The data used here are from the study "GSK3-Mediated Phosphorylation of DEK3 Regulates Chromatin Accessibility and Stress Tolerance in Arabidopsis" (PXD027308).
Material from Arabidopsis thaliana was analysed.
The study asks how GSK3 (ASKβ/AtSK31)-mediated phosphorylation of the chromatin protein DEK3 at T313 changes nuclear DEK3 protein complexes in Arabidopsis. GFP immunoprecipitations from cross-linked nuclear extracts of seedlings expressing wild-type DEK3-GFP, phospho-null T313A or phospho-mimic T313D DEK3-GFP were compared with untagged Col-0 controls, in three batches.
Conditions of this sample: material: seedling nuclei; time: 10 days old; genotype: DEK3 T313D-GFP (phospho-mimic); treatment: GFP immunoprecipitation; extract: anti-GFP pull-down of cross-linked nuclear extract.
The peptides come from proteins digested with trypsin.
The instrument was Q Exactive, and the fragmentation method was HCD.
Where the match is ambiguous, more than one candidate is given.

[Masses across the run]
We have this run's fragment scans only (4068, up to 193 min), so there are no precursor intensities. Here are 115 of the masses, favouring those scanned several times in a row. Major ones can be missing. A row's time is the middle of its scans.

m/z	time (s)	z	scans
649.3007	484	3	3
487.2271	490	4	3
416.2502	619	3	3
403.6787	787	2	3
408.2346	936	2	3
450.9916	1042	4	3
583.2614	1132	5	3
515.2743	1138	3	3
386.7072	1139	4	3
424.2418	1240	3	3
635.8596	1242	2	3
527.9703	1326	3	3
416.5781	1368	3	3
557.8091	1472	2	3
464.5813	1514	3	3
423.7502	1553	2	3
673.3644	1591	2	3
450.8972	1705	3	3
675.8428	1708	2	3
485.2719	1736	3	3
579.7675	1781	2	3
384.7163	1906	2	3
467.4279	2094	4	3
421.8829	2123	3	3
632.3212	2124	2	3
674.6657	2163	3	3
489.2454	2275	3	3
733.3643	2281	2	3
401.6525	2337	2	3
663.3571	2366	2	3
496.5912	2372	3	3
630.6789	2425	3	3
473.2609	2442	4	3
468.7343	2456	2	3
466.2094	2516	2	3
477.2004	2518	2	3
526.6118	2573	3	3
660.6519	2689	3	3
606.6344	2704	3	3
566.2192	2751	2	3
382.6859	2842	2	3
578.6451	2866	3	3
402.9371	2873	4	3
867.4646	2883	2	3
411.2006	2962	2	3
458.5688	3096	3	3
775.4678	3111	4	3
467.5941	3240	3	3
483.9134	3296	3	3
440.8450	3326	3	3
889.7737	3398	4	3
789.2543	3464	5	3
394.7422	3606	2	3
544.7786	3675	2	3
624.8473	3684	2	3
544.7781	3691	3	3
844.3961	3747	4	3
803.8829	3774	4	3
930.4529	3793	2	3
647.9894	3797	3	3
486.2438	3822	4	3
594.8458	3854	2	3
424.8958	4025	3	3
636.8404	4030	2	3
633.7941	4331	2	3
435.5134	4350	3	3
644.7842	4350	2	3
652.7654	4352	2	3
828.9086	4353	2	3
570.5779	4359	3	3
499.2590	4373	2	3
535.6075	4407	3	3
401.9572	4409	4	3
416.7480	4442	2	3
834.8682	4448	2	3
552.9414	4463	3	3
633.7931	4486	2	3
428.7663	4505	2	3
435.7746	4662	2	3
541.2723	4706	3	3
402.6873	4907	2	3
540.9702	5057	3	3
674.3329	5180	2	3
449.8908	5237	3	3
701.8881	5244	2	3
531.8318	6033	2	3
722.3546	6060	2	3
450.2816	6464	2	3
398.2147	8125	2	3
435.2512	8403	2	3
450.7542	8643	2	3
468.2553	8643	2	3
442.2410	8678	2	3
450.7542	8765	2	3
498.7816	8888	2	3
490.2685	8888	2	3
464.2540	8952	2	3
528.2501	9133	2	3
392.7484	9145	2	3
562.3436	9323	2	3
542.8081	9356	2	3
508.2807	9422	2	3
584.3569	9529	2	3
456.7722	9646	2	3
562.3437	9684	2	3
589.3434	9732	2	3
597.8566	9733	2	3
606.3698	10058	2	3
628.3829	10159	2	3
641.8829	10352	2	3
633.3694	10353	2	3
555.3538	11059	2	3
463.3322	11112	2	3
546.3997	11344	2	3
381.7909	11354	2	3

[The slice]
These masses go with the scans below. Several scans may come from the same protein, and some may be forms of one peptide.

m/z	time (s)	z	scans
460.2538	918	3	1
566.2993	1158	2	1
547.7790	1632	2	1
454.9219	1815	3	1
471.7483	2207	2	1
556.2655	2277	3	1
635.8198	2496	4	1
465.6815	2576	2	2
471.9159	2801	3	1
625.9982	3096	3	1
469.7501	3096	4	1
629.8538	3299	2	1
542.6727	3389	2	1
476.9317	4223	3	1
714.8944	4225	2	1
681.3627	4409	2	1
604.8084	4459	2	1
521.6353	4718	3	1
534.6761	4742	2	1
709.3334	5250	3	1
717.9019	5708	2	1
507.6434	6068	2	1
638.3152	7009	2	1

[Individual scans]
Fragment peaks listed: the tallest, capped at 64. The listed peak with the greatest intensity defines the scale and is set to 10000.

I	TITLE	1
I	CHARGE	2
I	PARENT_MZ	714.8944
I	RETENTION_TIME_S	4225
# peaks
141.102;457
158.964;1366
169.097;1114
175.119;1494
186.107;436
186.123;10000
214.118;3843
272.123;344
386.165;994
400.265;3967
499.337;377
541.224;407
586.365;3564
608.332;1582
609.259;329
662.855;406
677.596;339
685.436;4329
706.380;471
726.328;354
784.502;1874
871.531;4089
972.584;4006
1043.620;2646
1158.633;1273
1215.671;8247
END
Peaks accounted for: y1 at 175.119, y3 at 400.265, y4 at 499.337, y5 at 586.365, y6 at 685.436, y7 at 784.502, y8 at 871.531, y9 at 972.584, y10 at 1043.620, y11 at 1158.633, y12 at 1215.671, y12^2+ at 608.332, b2 at 214.118, b4 at 386.165, b6-NH3 at 541.224, b8-H2O at 726.328, a2 at 186.123, precursor-NH3^2+ at 706.380, int. VGD at 272.123
Top candidate: NVGDATSVVSVPKR - firm

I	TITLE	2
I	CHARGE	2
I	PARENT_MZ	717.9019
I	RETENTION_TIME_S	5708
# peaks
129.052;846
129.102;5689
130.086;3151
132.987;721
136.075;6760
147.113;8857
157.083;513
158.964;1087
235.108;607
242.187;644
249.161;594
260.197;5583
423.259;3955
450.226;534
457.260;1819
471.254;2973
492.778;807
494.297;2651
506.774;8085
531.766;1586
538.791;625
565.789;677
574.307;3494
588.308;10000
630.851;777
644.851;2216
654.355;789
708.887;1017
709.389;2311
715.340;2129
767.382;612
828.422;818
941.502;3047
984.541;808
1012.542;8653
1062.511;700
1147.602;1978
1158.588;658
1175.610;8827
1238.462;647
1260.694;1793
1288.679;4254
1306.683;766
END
Peaks accounted for: y1 at 147.113, y2 at 260.197, y3 at 423.259, y4 at 494.297, y11 at 1306.683, b6 at 715.340, b7 at 828.422, b8 at 941.502, b8^2+ at 471.254, b9 at 1012.542, b9^2+ at 506.774, b10 at 1175.610, b10^2+ at 588.308, b11 at 1288.679, b11^2+ at 644.851, y1-H2O at 129.102, y1-NH3 at 130.086, y2-H2O at 242.187, b10-NH3 at 1158.588, a9 at 984.541, a11 at 1260.694, precursor-H2O^2+ at 708.887, precursor-NH3^2+ at 709.389, int. AY at 235.108, imm(Y) at 136.075
Top candidate: KGEREDLIAYLK - firm

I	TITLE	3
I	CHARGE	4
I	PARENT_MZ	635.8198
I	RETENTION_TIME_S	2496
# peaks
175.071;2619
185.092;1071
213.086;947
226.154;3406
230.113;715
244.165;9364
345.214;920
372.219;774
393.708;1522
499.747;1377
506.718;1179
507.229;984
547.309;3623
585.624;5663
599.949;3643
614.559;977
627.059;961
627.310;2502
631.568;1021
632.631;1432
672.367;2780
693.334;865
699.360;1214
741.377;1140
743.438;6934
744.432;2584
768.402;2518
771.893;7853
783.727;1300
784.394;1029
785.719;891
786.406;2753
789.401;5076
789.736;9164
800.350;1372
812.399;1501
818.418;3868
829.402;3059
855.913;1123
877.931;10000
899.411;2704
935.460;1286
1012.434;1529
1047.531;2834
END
Peaks accounted for: y2 at 244.165, y3 at 345.214, y5 at 547.309, y7 at 743.438, y7^2+ at 372.219, y14^2+ at 771.893, y15^2+ at 829.402, y16^2+ at 877.931, y16^3+ at 585.624, y19^2+ at 1047.531, y20^3+ at 741.377, y22^3+ at 789.401, y23^3+ at 818.418, b2 at 175.071, b7 at 672.367, b8 at 786.406, b8^2+ at 393.708, b10^2+ at 499.747, b17^2+ at 899.411, b17^3+ at 599.949, y2-H2O at 226.154, b8-H2O at 768.402, precursor-NH3^4+ at 631.568, int. PD-CO at 185.092, int. PD at 213.086, y22^3+ isotope at 789.736
Top candidate: SSGSKPKNPDGVQRDEDPVTTTPK - firm

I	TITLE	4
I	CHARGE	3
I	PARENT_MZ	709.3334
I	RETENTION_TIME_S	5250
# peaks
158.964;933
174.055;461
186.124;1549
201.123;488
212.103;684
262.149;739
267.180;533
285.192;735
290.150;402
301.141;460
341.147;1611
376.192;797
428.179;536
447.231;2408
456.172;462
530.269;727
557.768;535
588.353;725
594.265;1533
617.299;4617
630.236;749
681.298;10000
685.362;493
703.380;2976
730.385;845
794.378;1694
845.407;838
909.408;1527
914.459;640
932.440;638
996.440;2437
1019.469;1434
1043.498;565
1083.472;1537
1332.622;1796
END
Peaks accounted for: y2 at 262.149, y3 at 376.192, y4 at 447.231, y5 at 594.265, y6 at 681.298, y6^2+ at 341.147, y7 at 794.378, y8 at 909.408, y9 at 996.440, y10 at 1083.472, b2 at 186.124, b3 at 285.192, b5 at 588.353, b6 at 703.380, b8 at 914.459, b9 at 1043.498, b12 at 1332.622, y5-CH4SO at 530.269, y6-CH4SO at 617.299, y7-CH4SO at 730.385, y8-CH4SO at 845.407, y9-CH4SO at 932.440, y10-CH4SO at 1019.469, b3-H2O at 267.180, b6-H2O at 685.362, int. IS at 201.123, int. PN at 212.103, int. VW[+3.9949] at 290.150, int. PNES at 428.179, int. DPNE at 456.172, int. PNESSD at 630.236
Top candidate: GKVW[+3.9949]LDPNESSDISM[+15.9949]ANSR - good

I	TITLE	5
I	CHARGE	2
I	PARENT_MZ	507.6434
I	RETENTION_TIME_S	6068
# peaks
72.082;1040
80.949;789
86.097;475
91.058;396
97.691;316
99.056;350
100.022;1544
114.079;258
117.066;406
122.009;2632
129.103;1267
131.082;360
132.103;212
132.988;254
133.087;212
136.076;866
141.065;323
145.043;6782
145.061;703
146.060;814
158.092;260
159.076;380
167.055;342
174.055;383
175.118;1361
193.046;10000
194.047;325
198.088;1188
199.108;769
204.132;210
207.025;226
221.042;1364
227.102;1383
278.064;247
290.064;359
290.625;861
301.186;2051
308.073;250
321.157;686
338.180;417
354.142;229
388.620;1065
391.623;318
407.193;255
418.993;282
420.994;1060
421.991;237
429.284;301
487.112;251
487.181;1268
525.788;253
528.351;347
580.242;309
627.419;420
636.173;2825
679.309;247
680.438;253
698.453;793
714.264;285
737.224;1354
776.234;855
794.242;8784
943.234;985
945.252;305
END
Peaks accounted for: y1 at 175.118, y2 at 338.180, y3 at 487.181, y4 at 636.173, y5 at 737.224, y6 at 794.242, y7 at 943.234, b2 at 221.042, b3 at 278.064, y1-NH3 at 158.092, y2-NH3 at 321.157, y6-H2O at 776.234, y6-H2O^2+ at 388.620, a2 at 193.046, int. GT-CO at 131.082, int. GT-H2O at 141.065, int. GT at 159.076, int. C[+45.9877]G at 207.025, int. C[+45.9877]GT-H2O at 290.064, int. C[+45.9877]GT at 308.073, imm(Y) at 136.076, a2 isotope at 194.047
Top candidate: AC[+45.9877]GTC[+45.9877]C[+45.9877]YR - good

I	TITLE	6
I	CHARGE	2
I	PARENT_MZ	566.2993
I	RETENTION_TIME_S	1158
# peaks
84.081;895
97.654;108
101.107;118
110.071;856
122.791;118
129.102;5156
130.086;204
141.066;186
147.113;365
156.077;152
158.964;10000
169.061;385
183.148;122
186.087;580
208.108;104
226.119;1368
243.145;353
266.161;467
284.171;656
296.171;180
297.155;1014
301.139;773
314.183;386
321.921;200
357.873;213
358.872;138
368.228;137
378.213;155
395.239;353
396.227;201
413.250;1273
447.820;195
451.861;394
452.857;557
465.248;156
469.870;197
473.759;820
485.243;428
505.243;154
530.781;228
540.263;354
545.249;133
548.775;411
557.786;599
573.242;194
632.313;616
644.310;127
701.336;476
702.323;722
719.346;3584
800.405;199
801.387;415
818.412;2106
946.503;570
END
Peaks accounted for: y1 at 147.113, y2 at 284.171, y4 at 485.243, y5 at 632.313, y6 at 719.346, y7 at 818.412, y8 at 946.503, y8^2+ at 473.759, y9^2+ at 530.781, b2 at 186.087, b3 at 314.183, b4 at 413.250, y1-H2O at 129.102, y1-NH3 at 130.086, y2-H2O at 266.161, y6-H2O at 701.336, y6-NH3 at 702.323, y7-H2O at 800.405, y7-NH3 at 801.387, y8-NH3^2+ at 465.248, b2-NH3 at 169.061, b3-H2O at 296.171, b3-NH3 at 297.155, b4-H2O at 395.239, b4-NH3 at 396.227, precursor-NH3^2+ at 557.786, int. NK at 243.145, imm(K-NH3) at 84.081, imm(K) at 101.107, imm(H) at 110.071
Top candidate: ANKVSFSNHK - firm

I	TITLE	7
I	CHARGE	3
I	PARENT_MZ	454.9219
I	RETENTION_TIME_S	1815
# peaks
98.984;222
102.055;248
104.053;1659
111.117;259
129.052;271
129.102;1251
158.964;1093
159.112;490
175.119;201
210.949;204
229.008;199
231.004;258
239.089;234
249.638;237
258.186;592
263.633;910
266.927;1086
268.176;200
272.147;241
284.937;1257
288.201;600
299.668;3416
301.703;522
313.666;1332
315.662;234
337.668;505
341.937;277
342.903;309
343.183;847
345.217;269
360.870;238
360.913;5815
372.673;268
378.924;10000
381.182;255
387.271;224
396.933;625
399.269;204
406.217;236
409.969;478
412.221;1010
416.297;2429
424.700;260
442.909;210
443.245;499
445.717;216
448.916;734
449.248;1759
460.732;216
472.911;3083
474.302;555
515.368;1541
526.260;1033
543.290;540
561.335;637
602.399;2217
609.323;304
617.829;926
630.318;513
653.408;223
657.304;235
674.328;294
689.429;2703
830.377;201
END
Peaks accounted for: y3 at 416.297, y4 at 515.368, y4^2+ at 258.186, y5 at 602.399, y5^2+ at 301.703, y6 at 689.429, y6^2+ at 345.217, y10^2+ at 617.829, y10^3+ at 412.221, b4 at 543.290, b4^2+ at 272.147, b5 at 674.328, b5^2+ at 337.668, b6^2+ at 381.182, b7^2+ at 424.700, y1-H2O at 129.102, y3-NH3 at 399.269, y10-NH3^2+ at 609.323, b2-NH3 at 268.176, b4-NH3 at 526.260, b4-NH3^2+ at 263.633, b5-NH3 at 657.304, b6-NH3^2+ at 372.673, b7-H2O at 830.377, precursor-H2O^3+ at 448.916, precursor-NH3^3+ at 449.248, imm(E) at 102.055, imm(M) at 104.053
Top candidate: KREEMSSVLRK - firm

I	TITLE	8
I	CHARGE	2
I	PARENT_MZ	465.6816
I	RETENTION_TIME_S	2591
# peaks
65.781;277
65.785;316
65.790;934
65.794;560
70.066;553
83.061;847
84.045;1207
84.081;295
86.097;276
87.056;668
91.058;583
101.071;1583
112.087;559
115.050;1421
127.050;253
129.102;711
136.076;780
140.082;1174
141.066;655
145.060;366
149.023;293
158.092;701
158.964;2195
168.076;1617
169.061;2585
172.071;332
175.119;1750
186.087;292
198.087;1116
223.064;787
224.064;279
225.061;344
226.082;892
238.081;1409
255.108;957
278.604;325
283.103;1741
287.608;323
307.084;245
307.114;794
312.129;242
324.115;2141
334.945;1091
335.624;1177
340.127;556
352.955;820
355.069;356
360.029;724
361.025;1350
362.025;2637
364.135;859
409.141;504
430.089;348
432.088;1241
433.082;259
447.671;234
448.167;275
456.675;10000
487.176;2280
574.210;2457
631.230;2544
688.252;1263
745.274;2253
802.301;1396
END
Peaks accounted for: y1 at 175.119, y2 at 324.115, y3 at 487.176, y4 at 574.210, y4^2+ at 287.608, y5 at 631.230, y6 at 688.252, y7 at 745.274, y8 at 802.301, b2 at 186.087, y2-NH3 at 307.084, y4-H2O^2+ at 278.604, y5-H2O^2+ at 307.114, y6-H2O^2+ at 335.624, y7-H2O^2+ at 364.135, b2-H2O at 168.076, b2-NH3 at 169.061, b3-NH3 at 226.082, b4-NH3 at 283.103, b5-NH3 at 340.127, a1 at 101.071, a2 at 158.092, precursor-H2O^2+ at 456.675, int. GG-CO at 87.056, int. GG at 115.050, int. GS-H2O at 127.050, int. GS at 145.060, int. GGG at 172.071, imm(Q-NH3) at 84.045, imm(R-NH3) at 112.087, imm(Y) at 136.076
Top candidate: QGGGGSYC[+45.9877]R - good

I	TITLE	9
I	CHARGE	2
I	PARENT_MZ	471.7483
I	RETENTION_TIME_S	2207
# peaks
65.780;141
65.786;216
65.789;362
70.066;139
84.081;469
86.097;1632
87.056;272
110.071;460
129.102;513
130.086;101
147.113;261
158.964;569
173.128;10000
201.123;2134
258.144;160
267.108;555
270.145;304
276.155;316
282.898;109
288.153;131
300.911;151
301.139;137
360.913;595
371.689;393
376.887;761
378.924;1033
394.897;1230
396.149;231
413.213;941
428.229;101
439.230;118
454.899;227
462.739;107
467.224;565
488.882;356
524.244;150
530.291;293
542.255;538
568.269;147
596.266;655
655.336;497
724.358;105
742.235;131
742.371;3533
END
Peaks accounted for: y1 at 147.113, y2 at 276.155, y3 at 413.213, y4 at 542.255, y5 at 655.336, y6 at 742.371, y6^2+ at 371.689, y7^2+ at 428.229, b2 at 201.123, b3 at 288.153, y1-H2O at 129.102, y1-NH3 at 130.086, y2-H2O at 258.144, y4-H2O at 524.244, y6-H2O at 724.358, b3-H2O at 270.145, a2 at 173.128, precursor-H2O^2+ at 462.739, int. EH at 267.108, int. EHE at 396.149, int. SLEH at 467.224, imm(K-NH3) at 84.081, imm(L/I) at 86.097, imm(H) at 110.071
Top candidate: SLSLEHEK - firm

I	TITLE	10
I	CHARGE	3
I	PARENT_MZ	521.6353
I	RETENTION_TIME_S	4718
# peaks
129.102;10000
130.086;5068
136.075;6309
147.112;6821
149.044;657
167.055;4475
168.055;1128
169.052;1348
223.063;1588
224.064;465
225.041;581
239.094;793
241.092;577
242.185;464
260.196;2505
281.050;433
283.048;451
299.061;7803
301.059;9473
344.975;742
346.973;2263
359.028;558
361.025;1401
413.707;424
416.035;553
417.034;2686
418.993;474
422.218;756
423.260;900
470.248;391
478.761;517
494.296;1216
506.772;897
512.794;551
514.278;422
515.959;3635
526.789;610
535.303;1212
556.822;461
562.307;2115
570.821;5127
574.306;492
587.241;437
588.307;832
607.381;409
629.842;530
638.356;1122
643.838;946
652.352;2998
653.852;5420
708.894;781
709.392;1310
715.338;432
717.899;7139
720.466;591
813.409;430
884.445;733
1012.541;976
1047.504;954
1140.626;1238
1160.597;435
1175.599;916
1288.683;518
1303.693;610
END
Against scan 2, this peptide measures about 128.09 Da heavier. Recurring here: that scan's y1, y2, y3 and y4. Shifted by that mass, divided by the ion's charge: that scan's b8^2+ to 535.303 (b9^2+ here), b9 to 1140.626 (b10 here), b9^2+ to 570.821 (b10^2+ here), b10 to 1303.693 (b11 here), b10^2+ to 652.352 (b11^2+ here).
Peaks accounted for: y1 at 147.112, y2 at 260.196, y3 at 423.260, y4 at 494.296, y5 at 607.381, y6 at 720.466, y11^2+ at 653.852, y12^2+ at 717.899, b2^2+ at 129.102, b7^2+ at 422.218, b8^2+ at 478.761, b9^2+ at 535.303, b10 at 1140.626, b10^2+ at 570.821, b11 at 1303.693, b11^2+ at 652.352, b12^2+ at 708.894, y1-NH3 at 130.086, y2-H2O at 242.185, y11-H2O at 1288.683, y12-NH3^2+ at 709.392, b7-NH3^2+ at 413.707, b8-NH3^2+ at 470.248, b9-NH3^2+ at 526.789, b10-NH3^2+ at 562.307, b11-NH3^2+ at 643.838, precursor-NH3^3+ at 515.959, imm(Y) at 136.075
Top candidate: KKGEREDLIAYLK - firm

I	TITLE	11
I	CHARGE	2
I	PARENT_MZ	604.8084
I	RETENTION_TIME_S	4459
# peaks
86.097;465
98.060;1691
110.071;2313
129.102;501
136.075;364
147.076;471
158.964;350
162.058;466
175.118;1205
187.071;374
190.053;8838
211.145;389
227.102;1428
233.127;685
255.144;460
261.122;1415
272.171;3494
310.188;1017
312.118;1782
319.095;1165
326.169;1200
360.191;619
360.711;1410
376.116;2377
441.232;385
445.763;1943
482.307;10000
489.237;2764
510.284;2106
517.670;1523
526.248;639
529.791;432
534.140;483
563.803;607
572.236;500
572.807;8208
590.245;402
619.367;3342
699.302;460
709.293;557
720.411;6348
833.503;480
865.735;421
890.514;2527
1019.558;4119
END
Peaks accounted for: y1 at 175.118, y2 at 272.171, y4 at 482.307, y5 at 619.367, y5^2+ at 310.188, y6 at 720.411, y6^2+ at 360.711, y7 at 833.503, y8 at 890.514, y8^2+ at 445.763, y9 at 1019.558, y9^2+ at 510.284, b1 at 190.053, b2 at 319.095, b3 at 376.116, b5 at 590.245, y2-NH3 at 255.144, b3-CH4SO at 312.118, b5-CH4SO at 526.248, b5-H2O at 572.236, b6-H2O at 709.293, a1 at 162.058, precursor-CH4SO^2+ at 572.807, int. EG at 187.071, int. PI at 211.145, imm(L/I) at 86.097, imm(H) at 110.071
Top candidate: [+42.0106]-M[+15.9949]EGITHPIPR - firm

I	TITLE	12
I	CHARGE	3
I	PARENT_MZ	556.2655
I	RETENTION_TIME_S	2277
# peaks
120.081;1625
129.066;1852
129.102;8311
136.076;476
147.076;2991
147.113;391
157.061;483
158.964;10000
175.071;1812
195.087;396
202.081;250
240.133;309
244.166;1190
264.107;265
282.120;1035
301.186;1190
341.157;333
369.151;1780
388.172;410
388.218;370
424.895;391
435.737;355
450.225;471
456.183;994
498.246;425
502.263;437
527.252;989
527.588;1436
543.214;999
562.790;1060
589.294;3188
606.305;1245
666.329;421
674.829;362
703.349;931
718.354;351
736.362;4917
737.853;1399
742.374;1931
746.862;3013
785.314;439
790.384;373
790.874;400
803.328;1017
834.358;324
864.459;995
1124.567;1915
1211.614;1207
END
Peaks accounted for: y1 at 147.113, y2 at 244.166, y3 at 301.186, y4 at 388.218, y5 at 502.263, y6 at 589.294, y7 at 736.362, y8 at 864.459, y10 at 1124.567, y10^2+ at 562.790, y11 at 1211.614, y11^2+ at 606.305, y12^2+ at 674.829, y13^2+ at 703.349, y14^2+ at 746.862, y14^3+ at 498.246, y15^2+ at 790.384, y15^3+ at 527.252, b2 at 175.071, b5 at 456.183, b6 at 543.214, b8 at 803.328, y1-H2O at 129.102, y7-H2O at 718.354, y12-NH3^2+ at 666.329, y14-H2O^2+ at 737.853, b2-H2O at 157.061, b8-H2O at 785.314, a2 at 147.076, int. GH at 195.087, int. SN at 202.081, int. SGH-H2O at 264.107, int. SGH at 282.120, int. SSGH at 369.151, imm(F) at 120.081, imm(Y) at 136.076, y15^3+ isotope at 527.588
Top candidate: SSSGHSPYKFSNSGPK - firm

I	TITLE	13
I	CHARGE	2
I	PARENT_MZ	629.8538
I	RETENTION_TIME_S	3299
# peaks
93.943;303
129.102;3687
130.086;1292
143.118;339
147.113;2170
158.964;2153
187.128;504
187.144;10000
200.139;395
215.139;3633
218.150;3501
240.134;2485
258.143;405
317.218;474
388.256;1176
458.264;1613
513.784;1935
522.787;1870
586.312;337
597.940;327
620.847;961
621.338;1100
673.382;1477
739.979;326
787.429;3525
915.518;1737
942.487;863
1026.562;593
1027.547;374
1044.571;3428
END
Peaks accounted for: y1 at 147.113, y2 at 218.150, y3 at 317.218, y4 at 388.256, y7 at 673.382, y8 at 787.429, y9 at 915.518, y9^2+ at 458.264, y10 at 1044.571, y10^2+ at 522.787, b2 at 215.139, b5 at 586.312, b9 at 942.487, y1-H2O at 129.102, y1-NH3 at 130.086, y2-H2O at 200.139, y10-H2O at 1026.562, y10-NH3 at 1027.547, y10-H2O^2+ at 513.784, a2 at 187.144, precursor-H2O^2+ at 620.847, precursor-NH3^2+ at 621.338, int. EK-H2O at 240.134, int. EK at 258.143
Top candidate: TIEKNGLDAVAK - firm

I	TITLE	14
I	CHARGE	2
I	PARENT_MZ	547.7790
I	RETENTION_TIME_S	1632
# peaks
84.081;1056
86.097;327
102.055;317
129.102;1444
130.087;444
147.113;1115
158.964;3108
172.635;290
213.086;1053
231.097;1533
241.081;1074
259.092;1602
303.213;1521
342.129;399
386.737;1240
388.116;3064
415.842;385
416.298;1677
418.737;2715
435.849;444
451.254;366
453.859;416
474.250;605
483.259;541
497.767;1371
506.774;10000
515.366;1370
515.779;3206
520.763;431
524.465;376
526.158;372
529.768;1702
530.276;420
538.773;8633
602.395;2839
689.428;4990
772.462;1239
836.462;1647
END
Relative to scan 7, the neutral mass is about 268.20 Da lighter. Shared peaks include scan 7's y3, y4, y5 and y6.
Peaks accounted for: y1 at 147.113, y2 at 303.213, y3 at 416.298, y4 at 515.366, y5 at 602.395, y6 at 689.428, y7 at 836.462, y7^2+ at 418.737, y8^2+ at 483.259, b2 at 259.092, y1-H2O at 129.102, y1-NH3 at 130.087, y7-CH4SO at 772.462, y7-CH4SO^2+ at 386.737, y8-CH4SO^2+ at 451.254, y8-H2O^2+ at 474.250, b2-H2O at 241.081, b3-CH4SO at 342.129, b3-H2O at 388.116, a1 at 102.055, a2 at 231.097, precursor-CH4SO^2+ at 515.779, precursor-H2O^2+ at 538.773, imm(K-NH3) at 84.081, imm(L/I) at 86.097
Top candidate: EEM[+15.9949]SSVLRK - firm

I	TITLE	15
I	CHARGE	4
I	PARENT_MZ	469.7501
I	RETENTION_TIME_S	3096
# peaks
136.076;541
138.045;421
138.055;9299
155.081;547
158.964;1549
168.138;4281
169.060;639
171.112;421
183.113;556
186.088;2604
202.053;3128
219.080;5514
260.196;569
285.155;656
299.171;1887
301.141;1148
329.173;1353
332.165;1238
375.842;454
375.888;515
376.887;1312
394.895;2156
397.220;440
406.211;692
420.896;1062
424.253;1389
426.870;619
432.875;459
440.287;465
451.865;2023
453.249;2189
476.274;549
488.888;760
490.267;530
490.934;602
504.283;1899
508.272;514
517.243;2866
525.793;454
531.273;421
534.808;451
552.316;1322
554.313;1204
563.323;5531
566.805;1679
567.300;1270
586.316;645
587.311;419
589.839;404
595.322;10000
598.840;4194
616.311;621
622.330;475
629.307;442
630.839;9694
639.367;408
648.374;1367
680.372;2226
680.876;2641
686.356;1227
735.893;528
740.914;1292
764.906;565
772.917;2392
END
Peaks accounted for: y2 at 260.196, y4 at 504.283, y10^2+ at 566.805, y11^2+ at 595.322, y11^3+ at 397.220, y12^2+ at 630.839, y12^3+ at 420.896, y13^2+ at 680.372, y15^2+ at 772.917, b2 at 219.080, b3 at 332.165, b5 at 517.243, b6 at 616.311, y4-CH4SO at 440.287, y10-CH4SO^2+ at 534.808, y11-CH4SO^2+ at 563.323, y11-H2O^2+ at 586.316, y12-CH4SO^2+ at 598.840, y12-NH3^2+ at 622.330, y13-CH4SO^2+ at 648.374, y14-NH3^2+ at 735.893, y15-CH4SO^2+ at 740.914, b2-CH4SO at 155.081, b6-CH4SO at 552.316, int. AGG at 186.088, int. GQV at 285.155, int. IGQ at 299.171, y13^2+ isotope at 680.876
Top candidate: AM[+15.9949]IGQVAGGGRTEKPM[+15.9949]LK - good

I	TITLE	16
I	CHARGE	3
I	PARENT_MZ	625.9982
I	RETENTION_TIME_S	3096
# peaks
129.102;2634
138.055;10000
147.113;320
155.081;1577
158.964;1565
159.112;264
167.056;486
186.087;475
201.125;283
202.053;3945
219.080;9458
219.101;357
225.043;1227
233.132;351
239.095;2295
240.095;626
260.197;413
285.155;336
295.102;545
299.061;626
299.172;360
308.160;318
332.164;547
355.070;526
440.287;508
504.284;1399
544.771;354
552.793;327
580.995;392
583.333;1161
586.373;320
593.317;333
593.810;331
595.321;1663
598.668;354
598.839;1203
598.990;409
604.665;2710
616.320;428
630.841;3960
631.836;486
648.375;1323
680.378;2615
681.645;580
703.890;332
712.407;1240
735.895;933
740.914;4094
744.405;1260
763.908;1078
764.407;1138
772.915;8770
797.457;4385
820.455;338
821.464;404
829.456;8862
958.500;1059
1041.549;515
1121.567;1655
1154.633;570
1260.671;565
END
The same neutral mass as scan 15, in a different charge state and at about the same time. Shared peaks include scan 15's b2, b3, y2, y4, y11^2+, y12^2+, y13^2+ and y15^2+.
Peaks accounted for: y1 at 147.113, y2 at 260.197, y4 at 504.284, y11^2+ at 595.321, y12 at 1260.671, y12^2+ at 630.841, y13^2+ at 680.378, y14^2+ at 744.405, y15^2+ at 772.915, y16^2+ at 829.456, b2 at 219.080, b3 at 332.164, y1-H2O at 129.102, y4-CH4SO at 440.287, y12-CH4SO^2+ at 598.839, y13-CH4SO^2+ at 648.375, y14-CH4SO^2+ at 712.407, y14-NH3^2+ at 735.895, y15-CH4SO^2+ at 740.914, y15-H2O^2+ at 763.908, y15-NH3^2+ at 764.407, y16-CH4SO^2+ at 797.457, y16-H2O^2+ at 820.455, b2-CH4SO at 155.081, precursor-CH4SO^3+ at 604.665, int. GQ at 186.087, int. GQV at 285.155, int. IGQ at 299.172
Top candidate: AM[+15.9949]IGQVAGGGRTEKPM[+15.9949]LK - firm

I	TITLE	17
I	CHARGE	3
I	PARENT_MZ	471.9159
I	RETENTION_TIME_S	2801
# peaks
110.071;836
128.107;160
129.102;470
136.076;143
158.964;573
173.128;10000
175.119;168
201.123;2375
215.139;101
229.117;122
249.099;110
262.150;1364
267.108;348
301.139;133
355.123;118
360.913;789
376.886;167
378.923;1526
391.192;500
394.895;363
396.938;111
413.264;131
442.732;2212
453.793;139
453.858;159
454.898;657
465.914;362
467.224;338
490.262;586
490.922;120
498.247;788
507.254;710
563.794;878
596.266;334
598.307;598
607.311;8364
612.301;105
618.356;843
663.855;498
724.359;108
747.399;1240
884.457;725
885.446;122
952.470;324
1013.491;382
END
Compared with scan 9, this peptide measures about 471.24 Da heavier. Shared peaks include scan 9's b2. Shifted by that mass, divided by the ion's charge: that scan's y1 to 618.356 (y5 here), y2 to 747.399 (y6 here), y3 to 884.457 (y7 here), y4 to 1013.491 (y8 here), y6^2+ to 607.311 (y10^2+ here).
Peaks accounted for: y1 at 175.119, y2 at 262.150, y3 at 391.192, y4 at 490.262, y5 at 618.356, y6 at 747.399, y7 at 884.457, y7^2+ at 442.732, y8 at 1013.491, y8^2+ at 507.254, y9^2+ at 563.794, y10^2+ at 607.311, y11^2+ at 663.855, b2 at 201.123, y8-H2O^2+ at 498.247, y10-H2O^2+ at 598.307, a2 at 173.128, precursor-H2O^3+ at 465.914, int. VE at 229.117, int. EH-H2O at 249.099, int. EH at 267.108, int. SLEH at 467.224, imm(H) at 110.071
Top candidate: SLSLEHEKVESR - firm

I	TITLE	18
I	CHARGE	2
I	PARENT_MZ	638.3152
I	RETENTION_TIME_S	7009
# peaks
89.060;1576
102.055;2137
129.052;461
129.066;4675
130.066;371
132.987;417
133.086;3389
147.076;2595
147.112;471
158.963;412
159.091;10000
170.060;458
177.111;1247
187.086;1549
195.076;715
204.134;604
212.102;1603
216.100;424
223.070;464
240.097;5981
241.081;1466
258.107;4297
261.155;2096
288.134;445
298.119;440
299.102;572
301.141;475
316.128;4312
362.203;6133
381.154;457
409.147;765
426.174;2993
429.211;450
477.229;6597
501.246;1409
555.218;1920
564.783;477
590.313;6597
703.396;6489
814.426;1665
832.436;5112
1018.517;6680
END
Peaks accounted for: y1 at 147.112, y2 at 204.134, y3 at 261.155, y4 at 362.203, y5 at 477.229, y6 at 590.313, y7 at 703.396, y8 at 832.436, y9 at 1018.517, b2 at 258.107, y8-H2O at 814.426, y9-NH3^2+ at 501.246, y10-H2O^2+ at 564.783, b2-H2O at 240.097, b2-NH3 at 241.081, b3-H2O at 426.174, b4-H2O at 555.218, a1 at 102.055, int. WE-CO at 288.134, int. WE-H2O at 298.119, int. WE at 316.128, int. WEL at 429.211, imm(W) at 159.091
Top candidate: EQWELIDTGGK - firm

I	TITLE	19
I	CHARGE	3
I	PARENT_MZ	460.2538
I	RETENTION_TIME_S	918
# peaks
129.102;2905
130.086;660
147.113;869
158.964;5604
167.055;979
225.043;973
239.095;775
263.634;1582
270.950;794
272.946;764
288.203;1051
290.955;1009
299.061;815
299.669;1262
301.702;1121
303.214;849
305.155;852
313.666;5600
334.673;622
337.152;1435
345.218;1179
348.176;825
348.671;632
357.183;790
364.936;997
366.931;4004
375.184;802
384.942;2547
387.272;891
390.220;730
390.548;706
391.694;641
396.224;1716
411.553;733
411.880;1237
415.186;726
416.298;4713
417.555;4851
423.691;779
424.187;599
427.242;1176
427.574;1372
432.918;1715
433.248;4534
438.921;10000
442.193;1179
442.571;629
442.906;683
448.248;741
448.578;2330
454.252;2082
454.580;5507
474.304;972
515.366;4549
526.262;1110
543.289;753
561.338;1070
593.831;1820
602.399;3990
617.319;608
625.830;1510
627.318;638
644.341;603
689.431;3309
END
Compared with scan 7, the neutral mass is about 16.00 Da heavier. Shared peaks include that scan's b4, y3, y4, y5, y5^2+, y6 and y6^2+. Moved by the same mass, divided by the ion's charge: that scan's y10^2+ to 625.830, y10^3+ to 417.555.
Peaks accounted for: y1 at 147.113, y2 at 303.214, y3 at 416.298, y4 at 515.366, y5 at 602.399, y5^2+ at 301.702, y6 at 689.431, y6^2+ at 345.218, y10^2+ at 625.830, y10^3+ at 417.555, b4 at 543.289, y1-H2O at 129.102, y1-NH3 at 130.086, y10-CH4SO^2+ at 593.831, y10-NH3^2+ at 617.319, b4-NH3 at 526.262, b4-NH3^2+ at 263.634, b5-NH3^2+ at 337.152, b7-H2O^2+ at 423.691, b7-NH3^2+ at 424.187, precursor-CH4SO^3+ at 438.921, precursor-H2O^3+ at 454.252, precursor-NH3^3+ at 454.580
Top candidate: KREEM[+15.9949]SSVLRK - firm

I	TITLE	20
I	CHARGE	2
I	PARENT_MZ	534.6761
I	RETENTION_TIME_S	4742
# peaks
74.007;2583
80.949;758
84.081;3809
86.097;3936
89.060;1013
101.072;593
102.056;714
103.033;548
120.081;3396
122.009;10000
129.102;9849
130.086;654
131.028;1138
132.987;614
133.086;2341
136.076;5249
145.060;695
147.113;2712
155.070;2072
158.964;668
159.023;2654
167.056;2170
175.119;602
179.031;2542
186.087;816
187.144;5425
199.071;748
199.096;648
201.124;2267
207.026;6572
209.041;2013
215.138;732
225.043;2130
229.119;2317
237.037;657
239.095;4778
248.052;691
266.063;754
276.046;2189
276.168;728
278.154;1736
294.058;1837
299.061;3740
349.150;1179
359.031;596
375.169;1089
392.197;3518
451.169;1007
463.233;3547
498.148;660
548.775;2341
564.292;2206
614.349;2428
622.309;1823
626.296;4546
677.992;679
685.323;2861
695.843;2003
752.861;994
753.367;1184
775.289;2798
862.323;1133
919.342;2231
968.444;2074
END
Peaks accounted for: y1 at 147.113, y2 at 278.154, y3 at 392.197, y4 at 463.233, y5 at 626.296, y6 at 775.289, y7 at 862.323, y8 at 919.342, b2 at 207.026, b3 at 294.058, y1-H2O at 129.102, y1-NH3 at 130.086, y3-NH3 at 375.169, y8-H2O^2+ at 451.169, b3-H2O at 276.046, a1 at 122.009, a2 at 179.031, a3 at 266.063, int. YAN at 349.150, int. C[+45.9877]YAN at 498.148, imm(K-NH3) at 84.081, imm(Y) at 136.076
Top candidate: C[+45.9877]GSC[+45.9877]YANMK - good

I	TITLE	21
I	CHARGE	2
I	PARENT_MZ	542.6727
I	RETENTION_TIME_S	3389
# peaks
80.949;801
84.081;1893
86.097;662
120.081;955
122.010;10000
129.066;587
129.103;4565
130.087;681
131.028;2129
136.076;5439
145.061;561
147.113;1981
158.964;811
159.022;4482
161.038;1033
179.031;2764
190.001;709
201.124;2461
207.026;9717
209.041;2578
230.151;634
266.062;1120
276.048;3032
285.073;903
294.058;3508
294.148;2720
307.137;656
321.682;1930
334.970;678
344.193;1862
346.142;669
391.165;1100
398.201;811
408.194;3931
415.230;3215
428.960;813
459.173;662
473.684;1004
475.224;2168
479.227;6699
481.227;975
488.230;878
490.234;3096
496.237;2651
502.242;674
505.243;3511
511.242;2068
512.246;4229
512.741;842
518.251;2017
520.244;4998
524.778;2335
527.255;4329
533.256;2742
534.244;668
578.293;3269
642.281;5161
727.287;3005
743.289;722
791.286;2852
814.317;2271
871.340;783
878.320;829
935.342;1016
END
Against scan 20, the neutral mass is about 15.99 Da heavier. The peaks in common include scan 20's b2, b3 and y1. Moved by the same mass: that scan's y2 to 294.148, y3 to 408.194, y4 to 479.227, y6 to 791.286, y7 to 878.320.
Peaks accounted for: y1 at 147.113, y2 at 294.148, y3 at 408.194, y4 at 479.227, y6 at 791.286, y7 at 878.320, y8 at 935.342, b2 at 207.026, b3 at 294.058, y1-H2O at 129.103, y1-NH3 at 130.087, y2-CH4SO at 230.151, y3-CH4SO at 344.193, y3-NH3 at 391.165, y4-CH4SO at 415.230, y5-CH4SO at 578.293, y6-CH4SO at 727.287, y7-CH4SO at 814.317, y8-CH4SO at 871.340, y8-H2O^2+ at 459.173, b3-H2O at 276.048, a1 at 122.010, a2 at 179.031, a3 at 266.062, int. GS at 145.061, imm(K-NH3) at 84.081, imm(Y) at 136.076
Top candidate: C[+45.9877]GSC[+45.9877]YANM[+15.9949]K - good

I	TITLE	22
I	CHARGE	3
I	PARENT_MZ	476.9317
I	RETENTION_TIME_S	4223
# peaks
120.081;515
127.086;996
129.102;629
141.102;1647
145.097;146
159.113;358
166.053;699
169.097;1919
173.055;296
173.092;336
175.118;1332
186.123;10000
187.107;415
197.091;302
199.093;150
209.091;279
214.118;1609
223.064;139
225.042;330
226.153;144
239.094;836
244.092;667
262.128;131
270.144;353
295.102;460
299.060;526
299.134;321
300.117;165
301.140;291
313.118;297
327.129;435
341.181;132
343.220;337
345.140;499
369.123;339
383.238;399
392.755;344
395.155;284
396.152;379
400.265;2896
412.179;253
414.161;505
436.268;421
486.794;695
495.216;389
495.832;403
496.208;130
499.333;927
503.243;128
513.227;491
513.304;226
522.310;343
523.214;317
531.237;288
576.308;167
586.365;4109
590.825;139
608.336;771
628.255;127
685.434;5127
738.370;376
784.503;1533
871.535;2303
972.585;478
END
The same neutral mass as scan 1, in a different charge state and at about the same time. Recurring here: scan 1's y3, y4, y5, y6, y7, y8, y9 and y12^2+.
Peaks accounted for: y1 at 175.118, y3 at 400.265, y4 at 499.333, y5 at 586.365, y6 at 685.434, y6^2+ at 343.220, y7 at 784.503, y7^2+ at 392.755, y8 at 871.535, y8^2+ at 436.268, y9 at 972.585, y9^2+ at 486.794, y10^2+ at 522.310, y12^2+ at 608.336, b2 at 214.118, y3-NH3 at 383.238, y10-H2O^2+ at 513.304, b2-NH3 at 197.091, b7-NH3 at 628.255, a2 at 186.123, int. AT-CO at 145.097, int. SV-CO at 159.113, int. SV-H2O at 169.097, int. GD at 173.055, int. AT at 173.092, int. SV at 187.107, int. PK at 226.153, int. GDA at 244.092, int. GDAT at 345.140
Top candidate: NVGDATSVVSVPKR - firm

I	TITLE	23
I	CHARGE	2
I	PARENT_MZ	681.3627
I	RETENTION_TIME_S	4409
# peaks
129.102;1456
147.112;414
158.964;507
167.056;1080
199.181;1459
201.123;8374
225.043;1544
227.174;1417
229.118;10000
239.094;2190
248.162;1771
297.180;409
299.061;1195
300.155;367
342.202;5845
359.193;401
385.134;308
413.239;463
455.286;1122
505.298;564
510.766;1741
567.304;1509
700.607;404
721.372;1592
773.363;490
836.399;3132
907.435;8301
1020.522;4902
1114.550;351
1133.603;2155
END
Peaks accounted for: y1 at 147.112, y2 at 248.162, y4 at 505.298, y6 at 721.372, y7 at 836.399, y8 at 907.435, y9 at 1020.522, y9^2+ at 510.766, y10 at 1133.603, y10^2+ at 567.304, b2 at 229.118, b3 at 342.202, b4 at 455.286, y1-H2O at 129.102, y3-H2O at 359.193, a2 at 201.123, int. IL-CO at 199.181, int. IL at 227.174, int. LAD at 300.155, int. LLAD at 413.239
Top candidate: DILLADSEKETK - firm

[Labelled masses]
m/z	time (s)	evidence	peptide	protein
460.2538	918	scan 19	KREEM[+15.9949]SSVLRK	RPL36C (or a close relative)
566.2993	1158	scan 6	ANKVSFSNHK	RPL28
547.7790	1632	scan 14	EEM[+15.9949]SSVLRK	RPL36C (or a close relative)
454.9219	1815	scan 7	KREEMSSVLRK	RPL36C (or a close relative)
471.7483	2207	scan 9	SLSLEHEK	PDS5A
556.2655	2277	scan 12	SSSGHSPYKFSNSGPK	PDS5A
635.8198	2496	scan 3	SSGSKPKNPDGVQRDEDPVTTTPK	PDS5A
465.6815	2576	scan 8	QGGGGSYC[+45.9877]R	GRP3S
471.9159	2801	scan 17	SLSLEHEKVESR	PDS5A
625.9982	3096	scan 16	AM[+15.9949]IGQVAGGGRTEKPM[+15.9949]LK	RPL8A (or a close relative)
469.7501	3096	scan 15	AM[+15.9949]IGQVAGGGRTEKPM[+15.9949]LK	RPL8A (or a close relative)
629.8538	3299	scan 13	TIEKNGLDAVAK	RPL28
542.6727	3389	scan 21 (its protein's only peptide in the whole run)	C[+45.9877]GSC[+45.9877]YANM[+15.9949]K	GASA14 (rests on one peptide)
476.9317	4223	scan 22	NVGDATSVVSVPKR	PDS5A
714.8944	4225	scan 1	NVGDATSVVSVPKR	PDS5A
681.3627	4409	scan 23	DILLADSEKETK	DEK1
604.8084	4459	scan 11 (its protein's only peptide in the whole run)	[+42.0106]-M[+15.9949]EGITHPIPR	AL6 (rests on one peptide)
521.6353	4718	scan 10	KKGEREDLIAYLK	CYCS of Bos taurus, a contaminant
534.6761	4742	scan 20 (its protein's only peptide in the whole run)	C[+45.9877]GSC[+45.9877]YANMK	GASA14 (rests on one peptide)
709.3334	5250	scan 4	GKVW[+3.9949]LDPNESSDISM[+15.9949]ANSR	RPL19A
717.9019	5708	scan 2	KGEREDLIAYLK	CYCS of Bos taurus, a contaminant
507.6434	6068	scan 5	AC[+45.9877]GTC[+45.9877]C[+45.9877]YR	GASA1
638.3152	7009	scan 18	EQWELIDTGGK	PDS5A

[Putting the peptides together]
- Scans 1, 3, 9, 12, 17, 18 and 22: 6 peptides of Sister chromatid cohesion protein PDS5 homolog A (PDS5A, B6EUB3). These scans cover residues 1229-1242, 1245-1260, 1414-1424, 1441-1464 and 1484-1495 of its 1605 residues.
- Scans 2 and 10: 2 peptides of Cytochrome c (CYCS, P62894, Bos taurus), a common contaminant. These scans cover residues 88-100 of its 105 residues.
- Scans 6 and 13: 2 peptides of Large ribosomal subunit protein bL28c (RPL28, O22795). These scans cover residues 80-89 and 123-134 of its 143 residues.
- Scans 7, 14 and 19: 2 peptides of Large ribosomal subunit protein eL36x (RPL36C, Q9LZ57). These scans cover residues 85-95 of its 108 residues. Each could also come from a close relative.